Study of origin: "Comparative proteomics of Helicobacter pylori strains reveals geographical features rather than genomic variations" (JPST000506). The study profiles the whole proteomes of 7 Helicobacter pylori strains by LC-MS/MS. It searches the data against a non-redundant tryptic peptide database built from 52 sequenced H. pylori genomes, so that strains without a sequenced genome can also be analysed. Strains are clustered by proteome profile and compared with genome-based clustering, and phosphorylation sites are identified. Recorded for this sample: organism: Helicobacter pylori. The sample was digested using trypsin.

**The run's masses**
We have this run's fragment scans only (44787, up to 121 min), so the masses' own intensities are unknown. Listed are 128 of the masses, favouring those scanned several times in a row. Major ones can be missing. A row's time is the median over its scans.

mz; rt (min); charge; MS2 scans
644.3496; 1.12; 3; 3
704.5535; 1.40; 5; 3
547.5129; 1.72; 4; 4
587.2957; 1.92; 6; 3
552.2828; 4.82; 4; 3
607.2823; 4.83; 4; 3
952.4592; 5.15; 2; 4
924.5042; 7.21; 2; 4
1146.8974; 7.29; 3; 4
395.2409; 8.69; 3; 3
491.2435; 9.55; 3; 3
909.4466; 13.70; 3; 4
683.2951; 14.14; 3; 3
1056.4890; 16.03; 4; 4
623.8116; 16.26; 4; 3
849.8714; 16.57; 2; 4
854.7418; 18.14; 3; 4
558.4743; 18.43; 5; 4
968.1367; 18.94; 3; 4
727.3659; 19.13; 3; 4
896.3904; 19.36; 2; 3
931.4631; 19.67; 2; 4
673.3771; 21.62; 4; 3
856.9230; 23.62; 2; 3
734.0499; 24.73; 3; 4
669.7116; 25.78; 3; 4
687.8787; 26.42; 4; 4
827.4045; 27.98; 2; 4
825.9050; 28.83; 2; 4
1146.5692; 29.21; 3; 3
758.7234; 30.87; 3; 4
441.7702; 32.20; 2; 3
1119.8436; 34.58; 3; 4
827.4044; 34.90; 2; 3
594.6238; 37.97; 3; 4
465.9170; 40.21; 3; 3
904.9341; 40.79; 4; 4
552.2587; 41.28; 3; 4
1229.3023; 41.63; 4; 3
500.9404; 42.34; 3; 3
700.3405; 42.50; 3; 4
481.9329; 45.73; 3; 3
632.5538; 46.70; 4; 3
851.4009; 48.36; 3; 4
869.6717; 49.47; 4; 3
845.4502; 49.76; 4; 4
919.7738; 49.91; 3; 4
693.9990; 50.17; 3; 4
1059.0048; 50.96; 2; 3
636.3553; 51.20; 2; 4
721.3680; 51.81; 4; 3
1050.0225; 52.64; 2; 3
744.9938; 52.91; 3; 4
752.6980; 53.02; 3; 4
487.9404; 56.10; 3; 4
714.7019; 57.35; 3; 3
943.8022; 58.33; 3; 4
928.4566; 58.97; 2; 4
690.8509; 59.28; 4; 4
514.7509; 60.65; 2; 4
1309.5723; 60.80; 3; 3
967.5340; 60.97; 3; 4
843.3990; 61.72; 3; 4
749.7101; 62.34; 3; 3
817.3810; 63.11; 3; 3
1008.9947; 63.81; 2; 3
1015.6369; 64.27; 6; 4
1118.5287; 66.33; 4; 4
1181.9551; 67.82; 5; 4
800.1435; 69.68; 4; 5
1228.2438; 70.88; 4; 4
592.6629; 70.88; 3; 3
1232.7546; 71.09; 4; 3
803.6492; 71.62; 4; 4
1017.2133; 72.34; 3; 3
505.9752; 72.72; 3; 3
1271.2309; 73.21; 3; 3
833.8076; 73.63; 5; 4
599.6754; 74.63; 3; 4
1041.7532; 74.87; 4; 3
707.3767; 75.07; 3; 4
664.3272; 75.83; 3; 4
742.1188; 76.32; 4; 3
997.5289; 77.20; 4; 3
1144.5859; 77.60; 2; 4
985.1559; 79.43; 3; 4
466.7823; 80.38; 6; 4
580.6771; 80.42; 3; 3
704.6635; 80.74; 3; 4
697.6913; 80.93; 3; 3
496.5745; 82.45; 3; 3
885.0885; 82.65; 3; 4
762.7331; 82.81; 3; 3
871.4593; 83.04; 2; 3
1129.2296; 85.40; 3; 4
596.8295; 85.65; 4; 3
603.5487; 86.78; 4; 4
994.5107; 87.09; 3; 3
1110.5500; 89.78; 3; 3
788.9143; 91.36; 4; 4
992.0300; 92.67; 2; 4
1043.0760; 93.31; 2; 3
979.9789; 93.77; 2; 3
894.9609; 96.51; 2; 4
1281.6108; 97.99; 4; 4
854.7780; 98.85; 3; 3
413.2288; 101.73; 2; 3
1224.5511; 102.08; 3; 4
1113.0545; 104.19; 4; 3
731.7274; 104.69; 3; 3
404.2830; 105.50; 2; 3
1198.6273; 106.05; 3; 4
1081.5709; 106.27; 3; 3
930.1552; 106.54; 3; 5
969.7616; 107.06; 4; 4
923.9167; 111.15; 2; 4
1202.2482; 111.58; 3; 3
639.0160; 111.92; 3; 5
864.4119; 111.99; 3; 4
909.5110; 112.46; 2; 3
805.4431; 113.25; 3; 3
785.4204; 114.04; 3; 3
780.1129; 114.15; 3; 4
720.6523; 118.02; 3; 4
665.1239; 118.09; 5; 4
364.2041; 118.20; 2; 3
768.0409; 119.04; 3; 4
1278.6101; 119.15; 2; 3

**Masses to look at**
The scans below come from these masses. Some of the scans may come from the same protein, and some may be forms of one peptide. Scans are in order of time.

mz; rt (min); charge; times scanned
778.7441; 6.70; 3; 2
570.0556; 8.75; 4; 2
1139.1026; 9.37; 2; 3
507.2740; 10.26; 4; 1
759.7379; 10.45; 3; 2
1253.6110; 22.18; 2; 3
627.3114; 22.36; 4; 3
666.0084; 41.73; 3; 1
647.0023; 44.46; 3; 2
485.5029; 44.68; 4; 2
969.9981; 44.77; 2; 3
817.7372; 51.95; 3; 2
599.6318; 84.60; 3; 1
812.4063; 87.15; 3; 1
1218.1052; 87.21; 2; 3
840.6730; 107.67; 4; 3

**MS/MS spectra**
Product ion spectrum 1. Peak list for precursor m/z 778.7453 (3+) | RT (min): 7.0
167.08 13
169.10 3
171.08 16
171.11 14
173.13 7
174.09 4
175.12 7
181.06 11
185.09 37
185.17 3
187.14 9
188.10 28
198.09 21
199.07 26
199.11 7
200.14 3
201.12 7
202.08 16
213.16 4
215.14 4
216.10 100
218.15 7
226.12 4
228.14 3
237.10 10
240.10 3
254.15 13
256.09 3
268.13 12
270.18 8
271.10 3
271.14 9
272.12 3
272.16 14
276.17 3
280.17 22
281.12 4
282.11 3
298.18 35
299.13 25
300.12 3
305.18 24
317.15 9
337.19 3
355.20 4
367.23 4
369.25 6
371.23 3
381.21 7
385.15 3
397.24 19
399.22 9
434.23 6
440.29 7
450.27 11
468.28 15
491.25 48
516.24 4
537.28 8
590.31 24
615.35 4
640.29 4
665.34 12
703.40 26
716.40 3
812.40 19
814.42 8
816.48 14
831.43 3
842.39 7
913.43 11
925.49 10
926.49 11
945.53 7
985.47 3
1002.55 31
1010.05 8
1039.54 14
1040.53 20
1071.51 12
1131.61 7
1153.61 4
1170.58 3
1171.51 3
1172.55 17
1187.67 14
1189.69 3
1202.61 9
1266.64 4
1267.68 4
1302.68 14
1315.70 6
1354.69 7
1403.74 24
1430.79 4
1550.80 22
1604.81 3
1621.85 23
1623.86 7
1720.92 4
Peak assignments: internal-PS-H2O = 167.08, internal-VA = 171.11, internal-PS = 185.09, internal-IV-CO = 185.17, a2+ = 188.10, b2-H2O+ = 198.09, b2-NH3+ = 199.07, internal-TP = 199.11, y2-H2O+ = 200.14, y2-NH3+ = 201.12, internal-IV = 213.16, b2+ = 216.10, y2+ = 218.15, internal-LVG = 270.18, internal-PSI-H2O = 280.17, internal-PSI = 298.18, b3-H2O+ = 299.13, b3-NH3+ = 300.12, y3+ = 305.18, b3+ = 317.15, internal-SIVA = 371.23, internal-PSIV = 397.24, internal-TPSI = 399.22, y4+ = 434.23, internal-PSIVA = 468.28, y5+ = 491.25, y6+ = 590.31, internal-PSIVAF = 615.35, y7+ = 703.40, y8+ = 816.48, y9+ = 945.53, y10+ = 1002.55, y11+ = 1187.67, y13+ = 1403.74, y14+ = 1550.80, y15-NH3+ = 1604.81, y15+ = 1621.85, y16+ = 1720.92
Proposed peptides:
1) NTTPSIVAFTDK[+57.0215]GEILVGESAK | 85%
From: Chaperone protein DnaK (dnaK, P55994)

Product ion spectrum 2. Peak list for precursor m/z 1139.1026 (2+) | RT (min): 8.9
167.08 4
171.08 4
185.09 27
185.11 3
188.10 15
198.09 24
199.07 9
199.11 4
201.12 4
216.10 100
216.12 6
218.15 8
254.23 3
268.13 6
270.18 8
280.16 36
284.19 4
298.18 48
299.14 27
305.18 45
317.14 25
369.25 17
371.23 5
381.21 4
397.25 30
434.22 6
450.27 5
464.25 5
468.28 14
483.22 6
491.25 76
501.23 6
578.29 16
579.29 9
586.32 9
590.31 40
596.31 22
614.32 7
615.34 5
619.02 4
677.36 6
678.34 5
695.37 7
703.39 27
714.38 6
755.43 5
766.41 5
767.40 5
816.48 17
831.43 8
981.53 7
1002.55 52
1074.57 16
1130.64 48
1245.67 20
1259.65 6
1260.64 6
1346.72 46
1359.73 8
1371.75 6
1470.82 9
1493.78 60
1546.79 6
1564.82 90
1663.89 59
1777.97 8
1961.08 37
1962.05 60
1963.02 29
Against scan 1, the neutral mass is about 57.02 Da lighter. Shared peaks include that scan's y2+, y3+, y4+, y5+, y6+, y7+, y8+ and y10+. Shifted by that mass: that scan's y11+ to 1130.64, y13+ to 1346.72, y14+ to 1493.78, y15+ to 1564.82, y16+ to 1663.89.
Peak assignments: internal-PS-H2O = 167.08, internal-PS = 185.09, a2+ = 188.10, b2-H2O+ = 198.09, b2-NH3+ = 199.07, internal-TP = 199.11, y2-NH3+ = 201.12, b2+ = 216.10, y2+ = 218.15, internal-LVG = 270.18, internal-PSI-H2O = 280.16, internal-PSI = 298.18, b3-H2O+ = 299.14, y3+ = 305.18, b3+ = 317.14, internal-SIVA = 371.23, internal-PSIV = 397.25, y4+ = 434.22, internal-PSIVA = 468.28, b5-H2O+ = 483.22, y5+ = 491.25, b5+ = 501.23, a6+ = 586.32, y6+ = 590.31, b6-H2O+ = 596.31, b6+ = 614.32, b7-H2O+ = 695.37, y7+ = 703.39, b8-H2O+ = 766.41, b8-NH3+ = 767.40, y8+ = 816.48, y10+ = 1002.55, y11+ = 1130.64, y12+ = 1245.67, y13+ = 1346.72, y14+ = 1493.78, y15+ = 1564.82, y16+ = 1663.89, y19+ = 1961.08
Proposed peptides:
1) NTTPSIVAFTDKGEILVGESAK | 99%
From: Chaperone protein DnaK (dnaK, P55994)

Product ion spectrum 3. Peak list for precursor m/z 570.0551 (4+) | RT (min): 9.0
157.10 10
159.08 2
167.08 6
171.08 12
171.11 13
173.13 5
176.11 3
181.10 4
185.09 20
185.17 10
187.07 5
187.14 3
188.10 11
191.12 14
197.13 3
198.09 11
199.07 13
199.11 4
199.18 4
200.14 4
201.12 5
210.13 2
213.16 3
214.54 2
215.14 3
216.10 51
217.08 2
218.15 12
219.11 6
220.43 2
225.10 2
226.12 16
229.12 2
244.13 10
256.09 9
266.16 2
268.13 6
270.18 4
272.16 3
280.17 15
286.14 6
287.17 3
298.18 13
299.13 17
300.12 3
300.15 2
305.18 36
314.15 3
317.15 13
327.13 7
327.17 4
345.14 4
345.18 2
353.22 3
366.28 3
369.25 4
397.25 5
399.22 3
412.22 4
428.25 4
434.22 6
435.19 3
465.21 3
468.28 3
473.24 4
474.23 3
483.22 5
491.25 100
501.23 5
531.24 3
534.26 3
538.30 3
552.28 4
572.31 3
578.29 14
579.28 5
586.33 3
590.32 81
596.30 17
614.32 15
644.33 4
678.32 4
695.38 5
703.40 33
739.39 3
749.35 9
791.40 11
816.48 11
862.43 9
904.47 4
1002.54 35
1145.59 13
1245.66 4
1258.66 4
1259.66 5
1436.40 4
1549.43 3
The same neutral mass as scan 2, in a different charge state and at about the same time. The peaks in common include that scan's y3+, y4+, y5+, y6+, y7+, y8+, y10+ and y12+.
Peak assignments: internal-VG = 157.10, internal-SA = 159.08, internal-PS-H2O = 167.08, internal-VA = 171.11, internal-TP-H2O = 181.10, internal-PS = 185.09, internal-IV-CO = 185.17, internal-GE = 187.07, a2+ = 188.10, internal-AF-CO = 191.12, b2-H2O+ = 198.09, b2-NH3+ = 199.07, internal-TP = 199.11, y2-H2O+ = 200.14, y2-NH3+ = 201.12, internal-IV = 213.16, b2+ = 216.10, internal-TD = 217.08, y2+ = 218.15, internal-AF = 219.11, internal-DK = 244.13, internal-TPS-H2O = 268.13, internal-LVG = 270.18, internal-PSI-H2O = 280.17, internal-TPS = 286.14, y3-H2O+ = 287.17, internal-PSI = 298.18, b3-H2O+ = 299.13, b3-NH3+ = 300.12, internal-TTP = 300.15, y3+ = 305.18, b3+ = 317.15, internal-TDK-H2O = 327.17, internal-GESA = 345.14, internal-TDK = 345.18, internal-PSIV = 397.25, internal-TPSI = 399.22, internal-KGEI = 428.25, y4+ = 434.22, y5-H2O+ = 473.24, b5-H2O+ = 483.22, y5+ = 491.25, b5+ = 501.23, y6-H2O+ = 572.31, y6+ = 590.32, b6-H2O+ = 596.30, b6+ = 614.32, b7-H2O+ = 695.38, y7+ = 703.40, y8+ = 816.48, y10+ = 1002.54, y12+ = 1245.66
Proposed peptides:
1) NTTPSIVAFTDKGEILVGESAK | 99%
From: Chaperone protein DnaK (dnaK, P55994)

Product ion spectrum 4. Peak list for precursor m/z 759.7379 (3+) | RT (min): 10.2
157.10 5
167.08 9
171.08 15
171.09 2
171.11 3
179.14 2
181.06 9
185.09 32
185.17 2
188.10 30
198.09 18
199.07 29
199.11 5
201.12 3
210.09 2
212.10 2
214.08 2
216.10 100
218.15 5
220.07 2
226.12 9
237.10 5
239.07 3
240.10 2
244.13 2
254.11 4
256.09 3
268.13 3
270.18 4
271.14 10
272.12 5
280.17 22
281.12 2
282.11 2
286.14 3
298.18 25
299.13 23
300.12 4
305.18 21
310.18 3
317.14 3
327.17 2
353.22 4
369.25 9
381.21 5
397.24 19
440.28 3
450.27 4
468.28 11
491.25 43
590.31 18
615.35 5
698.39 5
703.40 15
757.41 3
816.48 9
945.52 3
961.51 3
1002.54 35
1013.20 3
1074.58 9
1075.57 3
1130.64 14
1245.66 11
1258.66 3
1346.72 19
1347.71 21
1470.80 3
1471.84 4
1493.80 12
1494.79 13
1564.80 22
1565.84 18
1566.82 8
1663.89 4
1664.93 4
The same neutral mass as scan 3, at another charge. Recurring here: that scan's y2+, y3+, y5+, y6+, y7+, y8+, y10+ and y12+.
Peak assignments: internal-VG = 157.10, internal-PS-H2O = 167.08, internal-VA = 171.11, internal-PS = 185.09, a2+ = 188.10, b2-H2O+ = 198.09, b2-NH3+ = 199.07, internal-TP = 199.11, y2-NH3+ = 201.12, b2+ = 216.10, y2+ = 218.15, internal-DK = 244.13, internal-TPS-H2O = 268.13, internal-LVG = 270.18, internal-PSI-H2O = 280.17, internal-TPS = 286.14, internal-PSI = 298.18, b3-H2O+ = 299.13, b3-NH3+ = 300.12, y3+ = 305.18, b3+ = 317.14, internal-PSIV = 397.24, internal-PSIVA = 468.28, y5+ = 491.25, y6+ = 590.31, internal-PSIVAF = 615.35, y7+ = 703.40, y8+ = 816.48, y9+ = 945.52, y10+ = 1002.54, y11+ = 1130.64, y12+ = 1245.66, y13+ = 1346.72, y14+ = 1493.80, y15+ = 1564.80, y16+ = 1663.89
Proposed peptides:
1) NTTPSIVAFTDKGEILVGESAK | 99%
From: Chaperone protein DnaK (dnaK, P55994)

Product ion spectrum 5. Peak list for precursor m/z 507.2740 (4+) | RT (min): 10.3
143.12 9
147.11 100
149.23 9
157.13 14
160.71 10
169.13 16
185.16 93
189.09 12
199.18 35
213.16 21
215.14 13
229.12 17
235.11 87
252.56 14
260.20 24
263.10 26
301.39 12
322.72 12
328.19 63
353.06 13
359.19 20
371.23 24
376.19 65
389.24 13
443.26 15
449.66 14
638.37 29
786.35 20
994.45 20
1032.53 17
Peak assignments: y1+ = 147.11, a2+ = 185.16, b2+ = 213.16, internal-ID = 229.12, internal-DF-CO = 235.11, y2+ = 260.20, internal-DF = 263.10, b3+ = 328.19, y3-H2O+ = 371.23, internal-IDF = 376.19, y3+ = 389.24
Proposed peptides:
1) VIDFLASEFKSETGIEIK | 80%
From: Chaperone protein DnaK (dnaK, P55994), if the peptide is right

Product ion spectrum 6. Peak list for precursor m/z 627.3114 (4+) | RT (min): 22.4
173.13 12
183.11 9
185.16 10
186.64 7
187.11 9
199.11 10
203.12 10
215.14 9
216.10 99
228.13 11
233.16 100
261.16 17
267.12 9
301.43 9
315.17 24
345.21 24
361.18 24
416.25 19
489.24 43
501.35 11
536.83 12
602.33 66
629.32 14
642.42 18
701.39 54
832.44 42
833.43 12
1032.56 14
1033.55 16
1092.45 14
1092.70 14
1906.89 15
Peak assignments: internal-VS = 187.11, b2+ = 216.10, internal-QV = 228.13, b3+ = 315.17, y3+ = 361.18, y4+ = 489.24, y5+ = 602.33, y6+ = 701.39, y7+ = 832.44, y9+ = 1032.56
Proposed peptides:
1) SQVFSTAEDNQPAVSIMVLQGER | 90%
From: Chaperone protein DnaK (dnaK, P55994)

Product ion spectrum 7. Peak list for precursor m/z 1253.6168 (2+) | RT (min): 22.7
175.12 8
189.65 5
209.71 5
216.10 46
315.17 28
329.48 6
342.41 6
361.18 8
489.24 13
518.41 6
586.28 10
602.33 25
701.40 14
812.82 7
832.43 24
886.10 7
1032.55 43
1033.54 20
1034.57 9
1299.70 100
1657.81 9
The same neutral mass as scan 6, in a different charge state and at about the same time. Recurring here: that scan's b2+, b3+, y3+, y4+, y5+, y6+, y7+ and y9+.
Peak assignments: y1+ = 175.12, b2+ = 216.10, b3+ = 315.17, y3+ = 361.18, y4+ = 489.24, y5+ = 602.33, y6+ = 701.40, y7+ = 832.43, y9+ = 1032.55, y12+ = 1299.70
Proposed peptides:
1) SQVFSTAEDNQPAVSIMVLQGER | 90%
From: Chaperone protein DnaK (dnaK, P55994)

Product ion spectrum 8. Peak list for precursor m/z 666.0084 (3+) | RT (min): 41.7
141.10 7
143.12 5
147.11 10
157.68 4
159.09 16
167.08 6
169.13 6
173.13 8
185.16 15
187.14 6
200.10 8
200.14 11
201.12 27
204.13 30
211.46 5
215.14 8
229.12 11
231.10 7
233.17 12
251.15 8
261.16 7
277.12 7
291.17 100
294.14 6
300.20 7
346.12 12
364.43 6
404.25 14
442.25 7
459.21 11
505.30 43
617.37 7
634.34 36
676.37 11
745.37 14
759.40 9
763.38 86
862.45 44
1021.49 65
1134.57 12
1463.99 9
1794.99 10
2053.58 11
Peak assignments: -
Proposed peptides: not identified

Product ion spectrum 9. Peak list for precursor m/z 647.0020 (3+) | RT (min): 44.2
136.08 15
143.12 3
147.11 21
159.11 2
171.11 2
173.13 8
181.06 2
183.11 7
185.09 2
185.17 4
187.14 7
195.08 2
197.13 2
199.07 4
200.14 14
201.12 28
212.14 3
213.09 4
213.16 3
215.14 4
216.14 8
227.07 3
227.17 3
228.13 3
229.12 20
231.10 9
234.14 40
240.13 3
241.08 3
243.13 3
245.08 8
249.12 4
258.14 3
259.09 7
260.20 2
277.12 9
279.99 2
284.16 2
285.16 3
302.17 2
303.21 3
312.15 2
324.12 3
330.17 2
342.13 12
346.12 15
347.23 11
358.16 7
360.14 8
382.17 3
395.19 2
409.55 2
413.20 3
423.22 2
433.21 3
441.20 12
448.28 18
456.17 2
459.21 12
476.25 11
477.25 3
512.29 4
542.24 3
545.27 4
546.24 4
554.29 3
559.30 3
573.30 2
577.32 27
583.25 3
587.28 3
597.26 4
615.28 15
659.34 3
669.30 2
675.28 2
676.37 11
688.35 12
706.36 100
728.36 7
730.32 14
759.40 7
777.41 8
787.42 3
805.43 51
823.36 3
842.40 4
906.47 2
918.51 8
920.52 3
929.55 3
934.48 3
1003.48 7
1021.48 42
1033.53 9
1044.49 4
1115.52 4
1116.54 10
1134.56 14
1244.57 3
Peak assignments: y1+ = 147.11, internal-SL-CO = 173.13, b2-NH3+ = 183.11, internal-LV-CO = 185.17, internal-LT-CO = 187.14, internal-LT-H2O = 197.13, b2+ = 200.14, internal-SL = 201.12, internal-TE-H2O = 213.09, internal-LV = 213.16, internal-LT = 215.14, y2-H2O+ = 216.14, internal-ED-H2O = 227.07, internal-DL = 229.12, internal-TE = 231.10, y2+ = 234.14, internal-EE-H2O = 241.08, internal-ED = 245.08, internal-FE-CO = 249.12, internal-EE = 259.09, internal-FE = 277.12, internal-SLT-H2O = 284.16, internal-SLT = 302.17, internal-ESL-H2O = 312.15, internal-ESL = 330.17, internal-EET-H2O = 342.13, internal-TED = 346.12, y3+ = 347.23, internal-EDL = 358.16, internal-EET = 360.14, y4+ = 448.28, b4+ = 476.25, b5-H2O+ = 545.27, y5-H2O+ = 559.30, y5+ = 577.32, b6-NH3+ = 659.34, b6+ = 676.37, y6-H2O+ = 688.35, y6+ = 706.36, b7-H2O+ = 759.40, b7+ = 777.41, y7-H2O+ = 787.42, y7+ = 805.43, y8+ = 918.51, y16++ = 934.48, b9-H2O+ = 1003.48, b9+ = 1021.48, y9+ = 1033.53, b10+ = 1134.56
Proposed peptides:
1) AKFESLTEDLVEETISK | 99%
From: a variant or close relative of Chaperone protein DnaK (dnaK, P55994)

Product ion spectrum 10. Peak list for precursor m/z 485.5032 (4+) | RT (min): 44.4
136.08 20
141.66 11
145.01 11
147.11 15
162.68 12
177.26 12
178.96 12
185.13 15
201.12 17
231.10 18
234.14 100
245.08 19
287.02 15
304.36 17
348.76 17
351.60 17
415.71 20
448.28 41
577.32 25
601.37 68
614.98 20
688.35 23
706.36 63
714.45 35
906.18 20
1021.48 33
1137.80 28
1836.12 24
Same neutral mass as scan 9, in a different charge state and at about the same time. The peaks in common include that scan's b9+, y1+, y2+, y4+, y5+ and y6+.
Peak assignments: y1+ = 147.11, internal-SL = 201.12, internal-TE = 231.10, y2+ = 234.14, internal-ED = 245.08, y4+ = 448.28, y5+ = 577.32, y6-H2O+ = 688.35, y6+ = 706.36, b9+ = 1021.48
Proposed peptides:
1) AKFESLTEDLVEETISK | 90%
From: a variant or close relative of Chaperone protein DnaK (dnaK, P55994)

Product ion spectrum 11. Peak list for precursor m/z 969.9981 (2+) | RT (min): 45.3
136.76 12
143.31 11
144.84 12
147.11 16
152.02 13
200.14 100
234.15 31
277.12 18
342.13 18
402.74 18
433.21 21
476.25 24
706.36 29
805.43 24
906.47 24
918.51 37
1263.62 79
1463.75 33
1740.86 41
The same neutral mass as scan 10, at another charge. Recurring here: scan 10's y1+, y2+ and y6+.
Peak assignments: y1+ = 147.11, b2+ = 200.14, y2+ = 234.15, internal-FE = 277.12, b4+ = 476.25, y6+ = 706.36, y7+ = 805.43, b8+ = 906.47, y8+ = 918.51, y11+ = 1263.62, y13+ = 1463.75
Proposed peptides:
1) AKFESLTEDLVEETISK | 99%
From: a variant or close relative of Chaperone protein DnaK (dnaK, P55994)

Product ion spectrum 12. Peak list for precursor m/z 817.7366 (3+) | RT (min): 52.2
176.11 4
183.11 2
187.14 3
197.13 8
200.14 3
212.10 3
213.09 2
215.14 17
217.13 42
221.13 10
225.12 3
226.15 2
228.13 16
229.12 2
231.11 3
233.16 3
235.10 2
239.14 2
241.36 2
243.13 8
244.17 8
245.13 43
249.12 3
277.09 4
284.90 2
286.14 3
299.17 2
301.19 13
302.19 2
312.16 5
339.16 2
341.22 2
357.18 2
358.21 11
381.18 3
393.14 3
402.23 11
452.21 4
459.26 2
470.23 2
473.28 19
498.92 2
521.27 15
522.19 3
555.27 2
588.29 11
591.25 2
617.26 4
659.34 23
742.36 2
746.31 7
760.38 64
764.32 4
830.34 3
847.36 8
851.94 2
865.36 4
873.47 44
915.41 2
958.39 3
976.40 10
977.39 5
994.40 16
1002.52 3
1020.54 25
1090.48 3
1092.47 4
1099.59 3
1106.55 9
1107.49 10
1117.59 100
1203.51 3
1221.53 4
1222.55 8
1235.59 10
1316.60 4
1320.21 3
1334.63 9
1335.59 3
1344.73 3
Peak assignments: a2+ = 215.14, internal-PF-CO = 217.13, b2-H2O+ = 225.12, y5-H2O++ = 228.13, b2+ = 243.13, y2+ = 244.17, internal-PF = 245.13, internal-M[+15.9949]E = 277.09, y6-NH3++ = 286.14, y3+ = 301.19, b3-H2O+ = 312.16, internal-INL = 341.22, internal-EIN = 357.18, internal-LPF = 358.21, internal-SSAM[+15.9949] = 393.14, y4+ = 402.23, internal-PFIT = 459.26, b5-H2O+ = 470.23, y5+ = 473.28, y6+ = 588.29, b6-H2O+ = 617.26, y7+ = 659.34, b7-H2O+ = 746.31, y8+ = 760.38, b7+ = 764.32, b8-H2O+ = 847.36, b8+ = 865.36, y9+ = 873.47, b9-H2O+ = 976.40, b9+ = 994.40, y10-H2O+ = 1002.52, y10+ = 1020.54, y11-H2O+ = 1099.59, b10+ = 1107.49, y11+ = 1117.59, b11-H2O+ = 1203.51, b11+ = 1221.53, b12-H2O+ = 1316.60, b12+ = 1334.63, y13+ = 1344.73
Proposed peptides:
1) ELSSAM[+15.9949]ETEINLPFITADATGPK | 99%
From: Chaperone protein DnaK (dnaK, P55994)

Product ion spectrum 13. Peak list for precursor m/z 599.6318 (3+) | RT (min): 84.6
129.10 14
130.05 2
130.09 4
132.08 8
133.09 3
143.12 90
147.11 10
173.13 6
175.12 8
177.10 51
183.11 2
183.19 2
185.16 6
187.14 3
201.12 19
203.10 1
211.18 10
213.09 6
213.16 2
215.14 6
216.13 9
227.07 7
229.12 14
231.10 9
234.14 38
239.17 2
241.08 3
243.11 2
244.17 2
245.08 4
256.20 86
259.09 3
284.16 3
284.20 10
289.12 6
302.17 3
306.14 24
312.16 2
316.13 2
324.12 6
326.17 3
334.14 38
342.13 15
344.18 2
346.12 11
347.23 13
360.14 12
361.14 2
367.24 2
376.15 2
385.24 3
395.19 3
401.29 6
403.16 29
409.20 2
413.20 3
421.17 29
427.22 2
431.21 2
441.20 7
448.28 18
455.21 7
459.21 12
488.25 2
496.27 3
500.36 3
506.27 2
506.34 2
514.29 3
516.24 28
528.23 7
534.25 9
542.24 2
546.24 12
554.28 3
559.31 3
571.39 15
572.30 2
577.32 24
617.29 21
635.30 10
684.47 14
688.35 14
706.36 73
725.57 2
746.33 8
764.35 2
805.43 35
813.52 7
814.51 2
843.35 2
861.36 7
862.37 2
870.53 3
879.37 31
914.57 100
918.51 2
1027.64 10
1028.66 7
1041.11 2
Against scan 11, the neutral mass is about 142.11 Da lighter. Shared peaks include scan 11's y1+, y2+, y6+, y7+ and y8+. Moved by the same mass: that scan's b4+ to 334.14 (b2+ here), b8+ to 764.35 (b6+ here).
Peak assignments: y1-H2O+ = 129.10, y1-NH3+ = 130.09, y1+ = 147.11, internal-SL-CO = 173.13, a1+ = 177.10, internal-SL-H2O = 183.11, internal-LV-CO = 185.16, internal-LT-CO = 187.14, internal-SL = 201.12, internal-TE-CO = 203.10, internal-TE-H2O = 213.09, internal-LV = 213.16, internal-LT = 215.14, y2-H2O+ = 216.13, internal-ED-H2O = 227.07, internal-DL = 229.12, internal-TE = 231.10, y2+ = 234.14, internal-EE-H2O = 241.08, internal-ED = 245.08, internal-EE = 259.09, internal-SLT-H2O = 284.16, internal-SLT = 302.17, a2+ = 306.14, b2-H2O+ = 316.13, internal-LTE-H2O = 326.17, b2+ = 334.14, internal-EET-H2O = 342.13, internal-LTE = 344.18, internal-TED = 346.12, y3+ = 347.23, internal-EET = 360.14, b3-H2O+ = 403.16, b3+ = 421.17, internal-ESLT = 431.21, y4+ = 448.28, internal-LTED = 459.21, b4-H2O+ = 516.24, b4+ = 534.25, y5-H2O+ = 559.31, y5+ = 577.32, b5-H2O+ = 617.29, b5+ = 635.30, y6-H2O+ = 688.35, y6+ = 706.36, b6-H2O+ = 746.33, b6+ = 764.35, y7+ = 805.43, b7-H2O+ = 861.36, b7+ = 879.37, y8+ = 918.51
Proposed peptides:
1) [+57.0215]-FESLTEDLVEETISK | 65%
2) FE[+57.0215]SLTEDLVEETISK | 10%
The doubt is over which residue is modified.
From: a variant or close relative of Chaperone protein DnaK (dnaK, P55994), if the peptide is right

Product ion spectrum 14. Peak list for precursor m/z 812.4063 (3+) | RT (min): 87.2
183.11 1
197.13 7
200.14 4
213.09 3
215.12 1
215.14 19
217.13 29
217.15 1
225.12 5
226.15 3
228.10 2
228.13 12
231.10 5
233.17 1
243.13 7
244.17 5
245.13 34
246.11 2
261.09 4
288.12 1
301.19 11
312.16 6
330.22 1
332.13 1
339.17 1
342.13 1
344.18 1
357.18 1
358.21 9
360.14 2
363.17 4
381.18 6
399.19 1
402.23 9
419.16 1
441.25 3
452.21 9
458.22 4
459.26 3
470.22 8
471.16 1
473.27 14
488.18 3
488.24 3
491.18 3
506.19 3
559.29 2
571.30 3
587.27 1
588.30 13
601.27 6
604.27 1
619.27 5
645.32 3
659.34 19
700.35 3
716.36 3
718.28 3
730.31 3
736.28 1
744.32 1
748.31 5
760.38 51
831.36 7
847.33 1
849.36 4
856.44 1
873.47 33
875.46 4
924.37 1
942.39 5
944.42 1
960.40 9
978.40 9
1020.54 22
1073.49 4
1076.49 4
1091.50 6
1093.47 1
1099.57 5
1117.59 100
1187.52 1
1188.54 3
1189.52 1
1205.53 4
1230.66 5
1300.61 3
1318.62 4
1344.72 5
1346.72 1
Against scan 12, the neutral mass is about 15.99 Da lighter. Recurring here: scan 12's y5+, y6+, y7+, y8+, y9+, y10+, y11+ and y13+. Shifted by that mass: that scan's b7+ to 748.31, b8+ to 849.36, b9+ to 978.40, b10+ to 1091.50, b11+ to 1205.53.
Peak assignments: internal-ET-H2O = 213.09, a2+ = 215.14, internal-PF-CO = 217.13, b2-H2O+ = 225.12, y2-H2O+ = 226.15, internal-SSA-H2O = 228.10, y5-H2O++ = 228.13, internal-ET = 231.10, b2+ = 243.13, y2+ = 244.17, internal-PF = 245.13, internal-SSA = 246.11, internal-ME = 261.09, internal-TAD = 288.12, y3+ = 301.19, b3-H2O+ = 312.16, internal-AME = 332.13, internal-EIN-H2O = 339.17, internal-ETE-H2O = 342.13, internal-TEI = 344.18, internal-EIN = 357.18, internal-LPF = 358.21, internal-ETE = 360.14, b4-H2O+ = 399.19, y4+ = 402.23, internal-SAME = 419.16, internal-TEIN = 458.22, internal-PFIT = 459.26, b5-H2O+ = 470.22, y5+ = 473.27, b5+ = 488.24, internal-METE = 491.18, y11++ = 559.29, y6+ = 588.30, b6-H2O+ = 601.27, b6+ = 619.27, internal-PFITAD = 645.32, y7+ = 659.34, b7-H2O+ = 730.31, b7+ = 748.31, y8+ = 760.38, b8-H2O+ = 831.36, b8+ = 849.36, y9-NH3+ = 856.44, y9+ = 873.47, b9-H2O+ = 960.40, b9+ = 978.40, y10+ = 1020.54, b10-H2O+ = 1073.49, b10+ = 1091.50, y11-H2O+ = 1099.57, y11+ = 1117.59, b11-H2O+ = 1187.52, b11+ = 1205.53, y12+ = 1230.66, b12-H2O+ = 1300.61, b12+ = 1318.62, y13+ = 1344.72
Proposed peptides:
1) ELSSAMETEINLPFITADATGPK | 99%
From: Chaperone protein DnaK (dnaK, P55994)

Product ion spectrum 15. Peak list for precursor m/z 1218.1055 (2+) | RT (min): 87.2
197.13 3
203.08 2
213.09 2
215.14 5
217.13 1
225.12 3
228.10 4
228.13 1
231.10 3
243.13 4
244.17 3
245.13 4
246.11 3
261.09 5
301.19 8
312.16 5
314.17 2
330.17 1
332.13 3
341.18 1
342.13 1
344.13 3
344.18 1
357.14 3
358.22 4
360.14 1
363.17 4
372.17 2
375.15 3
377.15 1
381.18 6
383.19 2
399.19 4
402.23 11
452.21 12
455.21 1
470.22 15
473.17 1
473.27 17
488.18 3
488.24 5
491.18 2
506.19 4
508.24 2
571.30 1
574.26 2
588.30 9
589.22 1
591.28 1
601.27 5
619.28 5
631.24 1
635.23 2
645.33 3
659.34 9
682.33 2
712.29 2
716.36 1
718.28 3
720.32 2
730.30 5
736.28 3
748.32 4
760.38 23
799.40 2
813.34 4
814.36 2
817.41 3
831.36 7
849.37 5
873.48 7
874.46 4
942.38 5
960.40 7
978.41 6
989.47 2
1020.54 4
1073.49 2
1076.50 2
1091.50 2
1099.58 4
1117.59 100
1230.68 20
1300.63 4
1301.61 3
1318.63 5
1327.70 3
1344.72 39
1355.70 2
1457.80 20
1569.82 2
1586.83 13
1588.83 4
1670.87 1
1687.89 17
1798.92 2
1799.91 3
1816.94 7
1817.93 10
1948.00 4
The same neutral mass as scan 14, in a different charge state and at about the same time. Recurring here: that scan's y6+, y7+, y8+, y9+, y10+, y11+, y12+ and y13+.
Peak assignments: internal-AM = 203.08, internal-ET-H2O = 213.09, a2+ = 215.14, internal-PF-CO = 217.13, b2-H2O+ = 225.12, internal-SSA-H2O = 228.10, internal-IN = 228.13, internal-ET = 231.10, b2+ = 243.13, y2+ = 244.17, internal-PF = 245.13, internal-SSA = 246.11, internal-ME = 261.09, y3+ = 301.19, b3-H2O+ = 312.16, b3+ = 330.17, internal-AME = 332.13, internal-ETE-H2O = 342.13, internal-TEI = 344.18, internal-LPF = 358.22, internal-ETE = 360.14, internal-SSAM = 377.15, b4-H2O+ = 399.19, y4+ = 402.23, b5-H2O+ = 470.22, y5+ = 473.27, b5+ = 488.24, internal-METE = 491.18, y6+ = 588.30, a6+ = 591.28, b6-H2O+ = 601.27, b6+ = 619.28, internal-PFITAD = 645.33, y7+ = 659.34, a7+ = 720.32, b7-H2O+ = 730.30, b7+ = 748.32, y8+ = 760.38, b8-H2O+ = 831.36, b8+ = 849.37, y9+ = 873.48, b9-H2O+ = 960.40, b9+ = 978.41, y10+ = 1020.54, b10-H2O+ = 1073.49, b10+ = 1091.50, y11-H2O+ = 1099.58, y11+ = 1117.59, y12+ = 1230.68, b12-NH3+ = 1301.61, b12+ = 1318.63, y13-NH3+ = 1327.70, y13+ = 1344.72, y14+ = 1457.80, y15-NH3+ = 1569.82, y15+ = 1586.83, y16-NH3+ = 1670.87, y16+ = 1687.89, y17-H2O+ = 1798.92, y17-NH3+ = 1799.91, y17+ = 1816.94, y17+ 13C = 1817.93
Proposed peptides:
1) ELSSAMETEINLPFITADATGPK | 99%
From: Chaperone protein DnaK (dnaK, P55994)

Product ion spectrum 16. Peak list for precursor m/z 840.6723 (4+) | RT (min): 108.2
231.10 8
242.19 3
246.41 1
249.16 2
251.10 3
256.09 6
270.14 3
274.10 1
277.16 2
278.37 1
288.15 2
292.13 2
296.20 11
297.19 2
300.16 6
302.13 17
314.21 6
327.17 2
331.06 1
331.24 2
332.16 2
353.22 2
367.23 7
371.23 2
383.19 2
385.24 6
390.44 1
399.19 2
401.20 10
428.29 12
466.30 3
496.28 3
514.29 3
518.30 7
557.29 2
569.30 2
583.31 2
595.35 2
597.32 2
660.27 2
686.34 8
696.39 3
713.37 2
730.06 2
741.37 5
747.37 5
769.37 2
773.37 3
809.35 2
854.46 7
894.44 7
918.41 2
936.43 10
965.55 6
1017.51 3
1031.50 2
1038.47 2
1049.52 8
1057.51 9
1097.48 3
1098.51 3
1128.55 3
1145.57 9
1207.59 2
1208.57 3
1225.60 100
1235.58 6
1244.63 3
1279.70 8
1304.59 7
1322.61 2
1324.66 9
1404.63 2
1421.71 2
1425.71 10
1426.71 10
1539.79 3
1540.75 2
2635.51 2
Peak assignments: internal-TE = 231.10, b2+ = 242.19, internal-SY = 251.10, b5-H2O++ = 270.14, internal-SVT = 288.15, internal-VIT-H2O = 296.20, internal-LGE = 300.16, internal-TEA = 302.13, internal-VIT = 314.21, internal-PAY = 332.16, b3-H2O+ = 353.22, b3+ = 371.23, internal-AVIT = 385.24, internal-VTEA = 401.20, y4+ = 518.30, b5+ = 557.29, b6+ = 686.34, y12++ = 713.37, y6+ = 747.37, b7+ = 773.37, y7+ = 894.44, b8-H2O+ = 918.41, b8+ = 936.43, b9-H2O+ = 1031.50, b9+ = 1049.52, y8+ = 1057.51, y9+ = 1128.55, y10-H2O+ = 1207.59, y10-NH3+ = 1208.57, y10+ = 1225.60, b11+ = 1235.58, b12-H2O+ = 1304.59, b12+ = 1322.61, y11+ = 1324.66, y12+ = 1425.71, y12+ 13C = 1426.71
Proposed peptides:
1) LKEDAESYLGESVTEAVITVPAYFNDSQRK | 99%
From: Chaperone protein DnaK (dnaK, P55994)

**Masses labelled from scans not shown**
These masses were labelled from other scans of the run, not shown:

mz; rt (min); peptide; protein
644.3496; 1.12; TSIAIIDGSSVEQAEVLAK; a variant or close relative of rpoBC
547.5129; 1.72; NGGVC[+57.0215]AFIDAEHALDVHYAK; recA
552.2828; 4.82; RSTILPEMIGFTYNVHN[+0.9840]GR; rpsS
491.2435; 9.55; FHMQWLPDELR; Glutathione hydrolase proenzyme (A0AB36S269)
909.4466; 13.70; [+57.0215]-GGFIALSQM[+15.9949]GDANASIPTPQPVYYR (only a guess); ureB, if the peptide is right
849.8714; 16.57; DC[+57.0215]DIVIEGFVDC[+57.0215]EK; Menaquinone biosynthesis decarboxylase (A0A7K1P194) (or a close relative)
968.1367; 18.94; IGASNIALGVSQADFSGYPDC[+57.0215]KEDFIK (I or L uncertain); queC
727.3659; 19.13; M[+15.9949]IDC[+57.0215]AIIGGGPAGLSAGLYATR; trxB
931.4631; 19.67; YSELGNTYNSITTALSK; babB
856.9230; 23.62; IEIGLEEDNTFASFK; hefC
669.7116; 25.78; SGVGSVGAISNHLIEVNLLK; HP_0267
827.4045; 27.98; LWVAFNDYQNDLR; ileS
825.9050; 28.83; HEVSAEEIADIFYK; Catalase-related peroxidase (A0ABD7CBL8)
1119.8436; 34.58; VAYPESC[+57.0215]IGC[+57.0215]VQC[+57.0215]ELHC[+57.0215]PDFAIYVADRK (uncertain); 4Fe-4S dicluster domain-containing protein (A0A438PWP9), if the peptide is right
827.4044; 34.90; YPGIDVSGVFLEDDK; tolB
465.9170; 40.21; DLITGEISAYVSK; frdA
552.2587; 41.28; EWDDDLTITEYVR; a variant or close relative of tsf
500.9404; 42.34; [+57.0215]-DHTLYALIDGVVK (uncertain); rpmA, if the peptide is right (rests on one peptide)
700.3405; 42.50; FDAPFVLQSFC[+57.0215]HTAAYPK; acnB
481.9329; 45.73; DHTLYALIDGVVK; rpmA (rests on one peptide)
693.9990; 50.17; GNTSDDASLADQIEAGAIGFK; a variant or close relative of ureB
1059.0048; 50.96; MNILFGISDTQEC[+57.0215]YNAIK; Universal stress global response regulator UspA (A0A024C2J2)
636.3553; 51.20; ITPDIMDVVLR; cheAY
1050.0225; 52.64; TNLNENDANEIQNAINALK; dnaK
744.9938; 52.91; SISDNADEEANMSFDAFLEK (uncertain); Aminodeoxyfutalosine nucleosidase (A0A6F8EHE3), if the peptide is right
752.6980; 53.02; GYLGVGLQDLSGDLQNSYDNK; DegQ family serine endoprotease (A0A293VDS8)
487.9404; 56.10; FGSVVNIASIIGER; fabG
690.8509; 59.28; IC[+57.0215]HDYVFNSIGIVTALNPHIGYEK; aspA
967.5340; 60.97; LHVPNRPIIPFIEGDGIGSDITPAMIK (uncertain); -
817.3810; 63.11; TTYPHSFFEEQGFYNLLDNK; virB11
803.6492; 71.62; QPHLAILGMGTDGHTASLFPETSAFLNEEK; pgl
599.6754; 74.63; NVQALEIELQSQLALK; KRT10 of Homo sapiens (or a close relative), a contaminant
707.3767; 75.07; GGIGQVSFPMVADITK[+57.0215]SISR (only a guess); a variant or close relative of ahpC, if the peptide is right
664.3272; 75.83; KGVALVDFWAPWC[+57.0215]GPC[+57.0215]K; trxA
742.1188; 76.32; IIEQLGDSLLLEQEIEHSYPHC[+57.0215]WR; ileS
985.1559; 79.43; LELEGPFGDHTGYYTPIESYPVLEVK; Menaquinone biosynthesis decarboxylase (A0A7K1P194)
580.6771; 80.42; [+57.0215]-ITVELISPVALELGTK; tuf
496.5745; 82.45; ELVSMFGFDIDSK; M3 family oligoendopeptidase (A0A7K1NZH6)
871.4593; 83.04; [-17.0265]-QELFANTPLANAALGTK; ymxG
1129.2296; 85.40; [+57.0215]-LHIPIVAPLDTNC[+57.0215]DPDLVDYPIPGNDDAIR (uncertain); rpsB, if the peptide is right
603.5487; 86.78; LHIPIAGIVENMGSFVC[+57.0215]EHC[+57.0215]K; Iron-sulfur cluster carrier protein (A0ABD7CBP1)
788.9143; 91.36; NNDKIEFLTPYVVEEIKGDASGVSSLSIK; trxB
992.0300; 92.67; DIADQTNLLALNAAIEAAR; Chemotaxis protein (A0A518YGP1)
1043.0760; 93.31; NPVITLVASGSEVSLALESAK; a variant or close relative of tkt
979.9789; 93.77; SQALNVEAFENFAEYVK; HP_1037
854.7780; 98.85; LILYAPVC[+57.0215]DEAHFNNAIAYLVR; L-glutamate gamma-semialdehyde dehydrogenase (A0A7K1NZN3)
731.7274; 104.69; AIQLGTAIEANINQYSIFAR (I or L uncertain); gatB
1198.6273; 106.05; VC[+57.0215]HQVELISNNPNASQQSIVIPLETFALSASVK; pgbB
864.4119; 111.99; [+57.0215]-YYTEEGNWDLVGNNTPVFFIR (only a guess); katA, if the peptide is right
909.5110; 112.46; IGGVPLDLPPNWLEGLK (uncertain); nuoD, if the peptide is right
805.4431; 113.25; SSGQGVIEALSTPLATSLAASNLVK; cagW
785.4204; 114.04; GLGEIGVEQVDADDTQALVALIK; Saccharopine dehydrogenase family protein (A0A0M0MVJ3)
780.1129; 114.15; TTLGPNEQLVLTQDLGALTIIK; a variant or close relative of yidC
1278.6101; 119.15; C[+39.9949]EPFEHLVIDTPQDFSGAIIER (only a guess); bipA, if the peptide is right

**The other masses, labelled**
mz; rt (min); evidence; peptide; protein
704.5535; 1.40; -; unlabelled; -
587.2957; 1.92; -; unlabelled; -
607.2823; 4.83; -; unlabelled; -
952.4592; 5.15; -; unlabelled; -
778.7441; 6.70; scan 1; NTTPSIVAFTDK[+57.0215]GEILVGESAK; dnaK
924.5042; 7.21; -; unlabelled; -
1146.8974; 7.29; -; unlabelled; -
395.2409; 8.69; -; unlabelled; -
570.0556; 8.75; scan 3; NTTPSIVAFTDKGEILVGESAK; dnaK
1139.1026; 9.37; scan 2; NTTPSIVAFTDKGEILVGESAK; dnaK
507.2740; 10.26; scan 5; VIDFLASEFKSETGIEIK (uncertain); dnaK, if the peptide is right
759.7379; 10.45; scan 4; NTTPSIVAFTDKGEILVGESAK; dnaK
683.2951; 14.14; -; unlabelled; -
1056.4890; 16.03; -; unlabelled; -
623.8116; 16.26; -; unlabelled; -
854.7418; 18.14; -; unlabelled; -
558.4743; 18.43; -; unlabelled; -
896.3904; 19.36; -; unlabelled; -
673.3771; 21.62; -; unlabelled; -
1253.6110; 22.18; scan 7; SQVFSTAEDNQPAVSIMVLQGER; dnaK
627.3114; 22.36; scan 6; SQVFSTAEDNQPAVSIMVLQGER; dnaK
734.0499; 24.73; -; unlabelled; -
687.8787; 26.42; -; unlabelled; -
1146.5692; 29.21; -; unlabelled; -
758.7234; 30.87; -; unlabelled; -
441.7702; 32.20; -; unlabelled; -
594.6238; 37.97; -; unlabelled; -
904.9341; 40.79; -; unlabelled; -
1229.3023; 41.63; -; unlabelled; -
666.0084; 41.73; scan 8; unlabelled; -
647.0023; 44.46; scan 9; AKFESLTEDLVEETISK; a variant or close relative of dnaK
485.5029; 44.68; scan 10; AKFESLTEDLVEETISK; a variant or close relative of dnaK
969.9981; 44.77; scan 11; AKFESLTEDLVEETISK; a variant or close relative of dnaK
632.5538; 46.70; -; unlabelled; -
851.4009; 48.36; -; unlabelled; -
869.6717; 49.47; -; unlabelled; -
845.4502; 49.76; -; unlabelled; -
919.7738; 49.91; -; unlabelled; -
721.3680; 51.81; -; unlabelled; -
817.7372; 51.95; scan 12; ELSSAM[+15.9949]ETEINLPFITADATGPK; dnaK
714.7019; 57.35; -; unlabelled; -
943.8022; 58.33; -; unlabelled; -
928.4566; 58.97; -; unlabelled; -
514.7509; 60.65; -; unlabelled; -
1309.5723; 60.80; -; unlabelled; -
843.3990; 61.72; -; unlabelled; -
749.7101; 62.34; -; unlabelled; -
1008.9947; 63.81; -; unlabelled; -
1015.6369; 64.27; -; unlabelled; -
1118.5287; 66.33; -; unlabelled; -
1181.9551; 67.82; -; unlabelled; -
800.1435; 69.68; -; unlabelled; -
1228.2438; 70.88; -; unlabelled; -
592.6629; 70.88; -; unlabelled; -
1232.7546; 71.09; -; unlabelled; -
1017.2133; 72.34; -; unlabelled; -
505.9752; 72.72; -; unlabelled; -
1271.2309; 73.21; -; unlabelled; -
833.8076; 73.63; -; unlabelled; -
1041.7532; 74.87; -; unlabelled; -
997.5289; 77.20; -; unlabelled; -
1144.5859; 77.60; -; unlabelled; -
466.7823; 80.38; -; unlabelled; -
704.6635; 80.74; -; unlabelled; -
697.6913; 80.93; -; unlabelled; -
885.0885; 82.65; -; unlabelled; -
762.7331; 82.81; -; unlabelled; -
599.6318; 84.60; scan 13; [+57.0215]-FESLTEDLVEETISK (uncertain); a variant or close relative of dnaK, if the peptide is right
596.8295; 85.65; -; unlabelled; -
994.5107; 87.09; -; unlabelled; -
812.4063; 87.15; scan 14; ELSSAMETEINLPFITADATGPK; dnaK
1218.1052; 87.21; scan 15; ELSSAMETEINLPFITADATGPK; dnaK
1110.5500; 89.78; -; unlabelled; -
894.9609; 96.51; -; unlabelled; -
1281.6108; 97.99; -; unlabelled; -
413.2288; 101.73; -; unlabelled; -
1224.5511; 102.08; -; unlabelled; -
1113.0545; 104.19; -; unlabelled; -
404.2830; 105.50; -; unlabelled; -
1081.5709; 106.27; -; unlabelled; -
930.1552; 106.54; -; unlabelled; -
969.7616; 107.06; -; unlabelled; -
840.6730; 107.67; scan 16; LKEDAESYLGESVTEAVITVPAYFNDSQRK; dnaK
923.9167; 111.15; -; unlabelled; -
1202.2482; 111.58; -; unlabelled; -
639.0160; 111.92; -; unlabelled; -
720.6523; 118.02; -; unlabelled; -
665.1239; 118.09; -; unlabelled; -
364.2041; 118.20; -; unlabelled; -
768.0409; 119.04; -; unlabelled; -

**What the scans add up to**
- Scans 1, 2, 3, 4, 6, 7, 9, 10, 11, 12, 14, 15 and 16: 5 peptides of Chaperone protein DnaK (dnaK, P55994) or of its close relatives. Scans 5 and 13 may belong here too.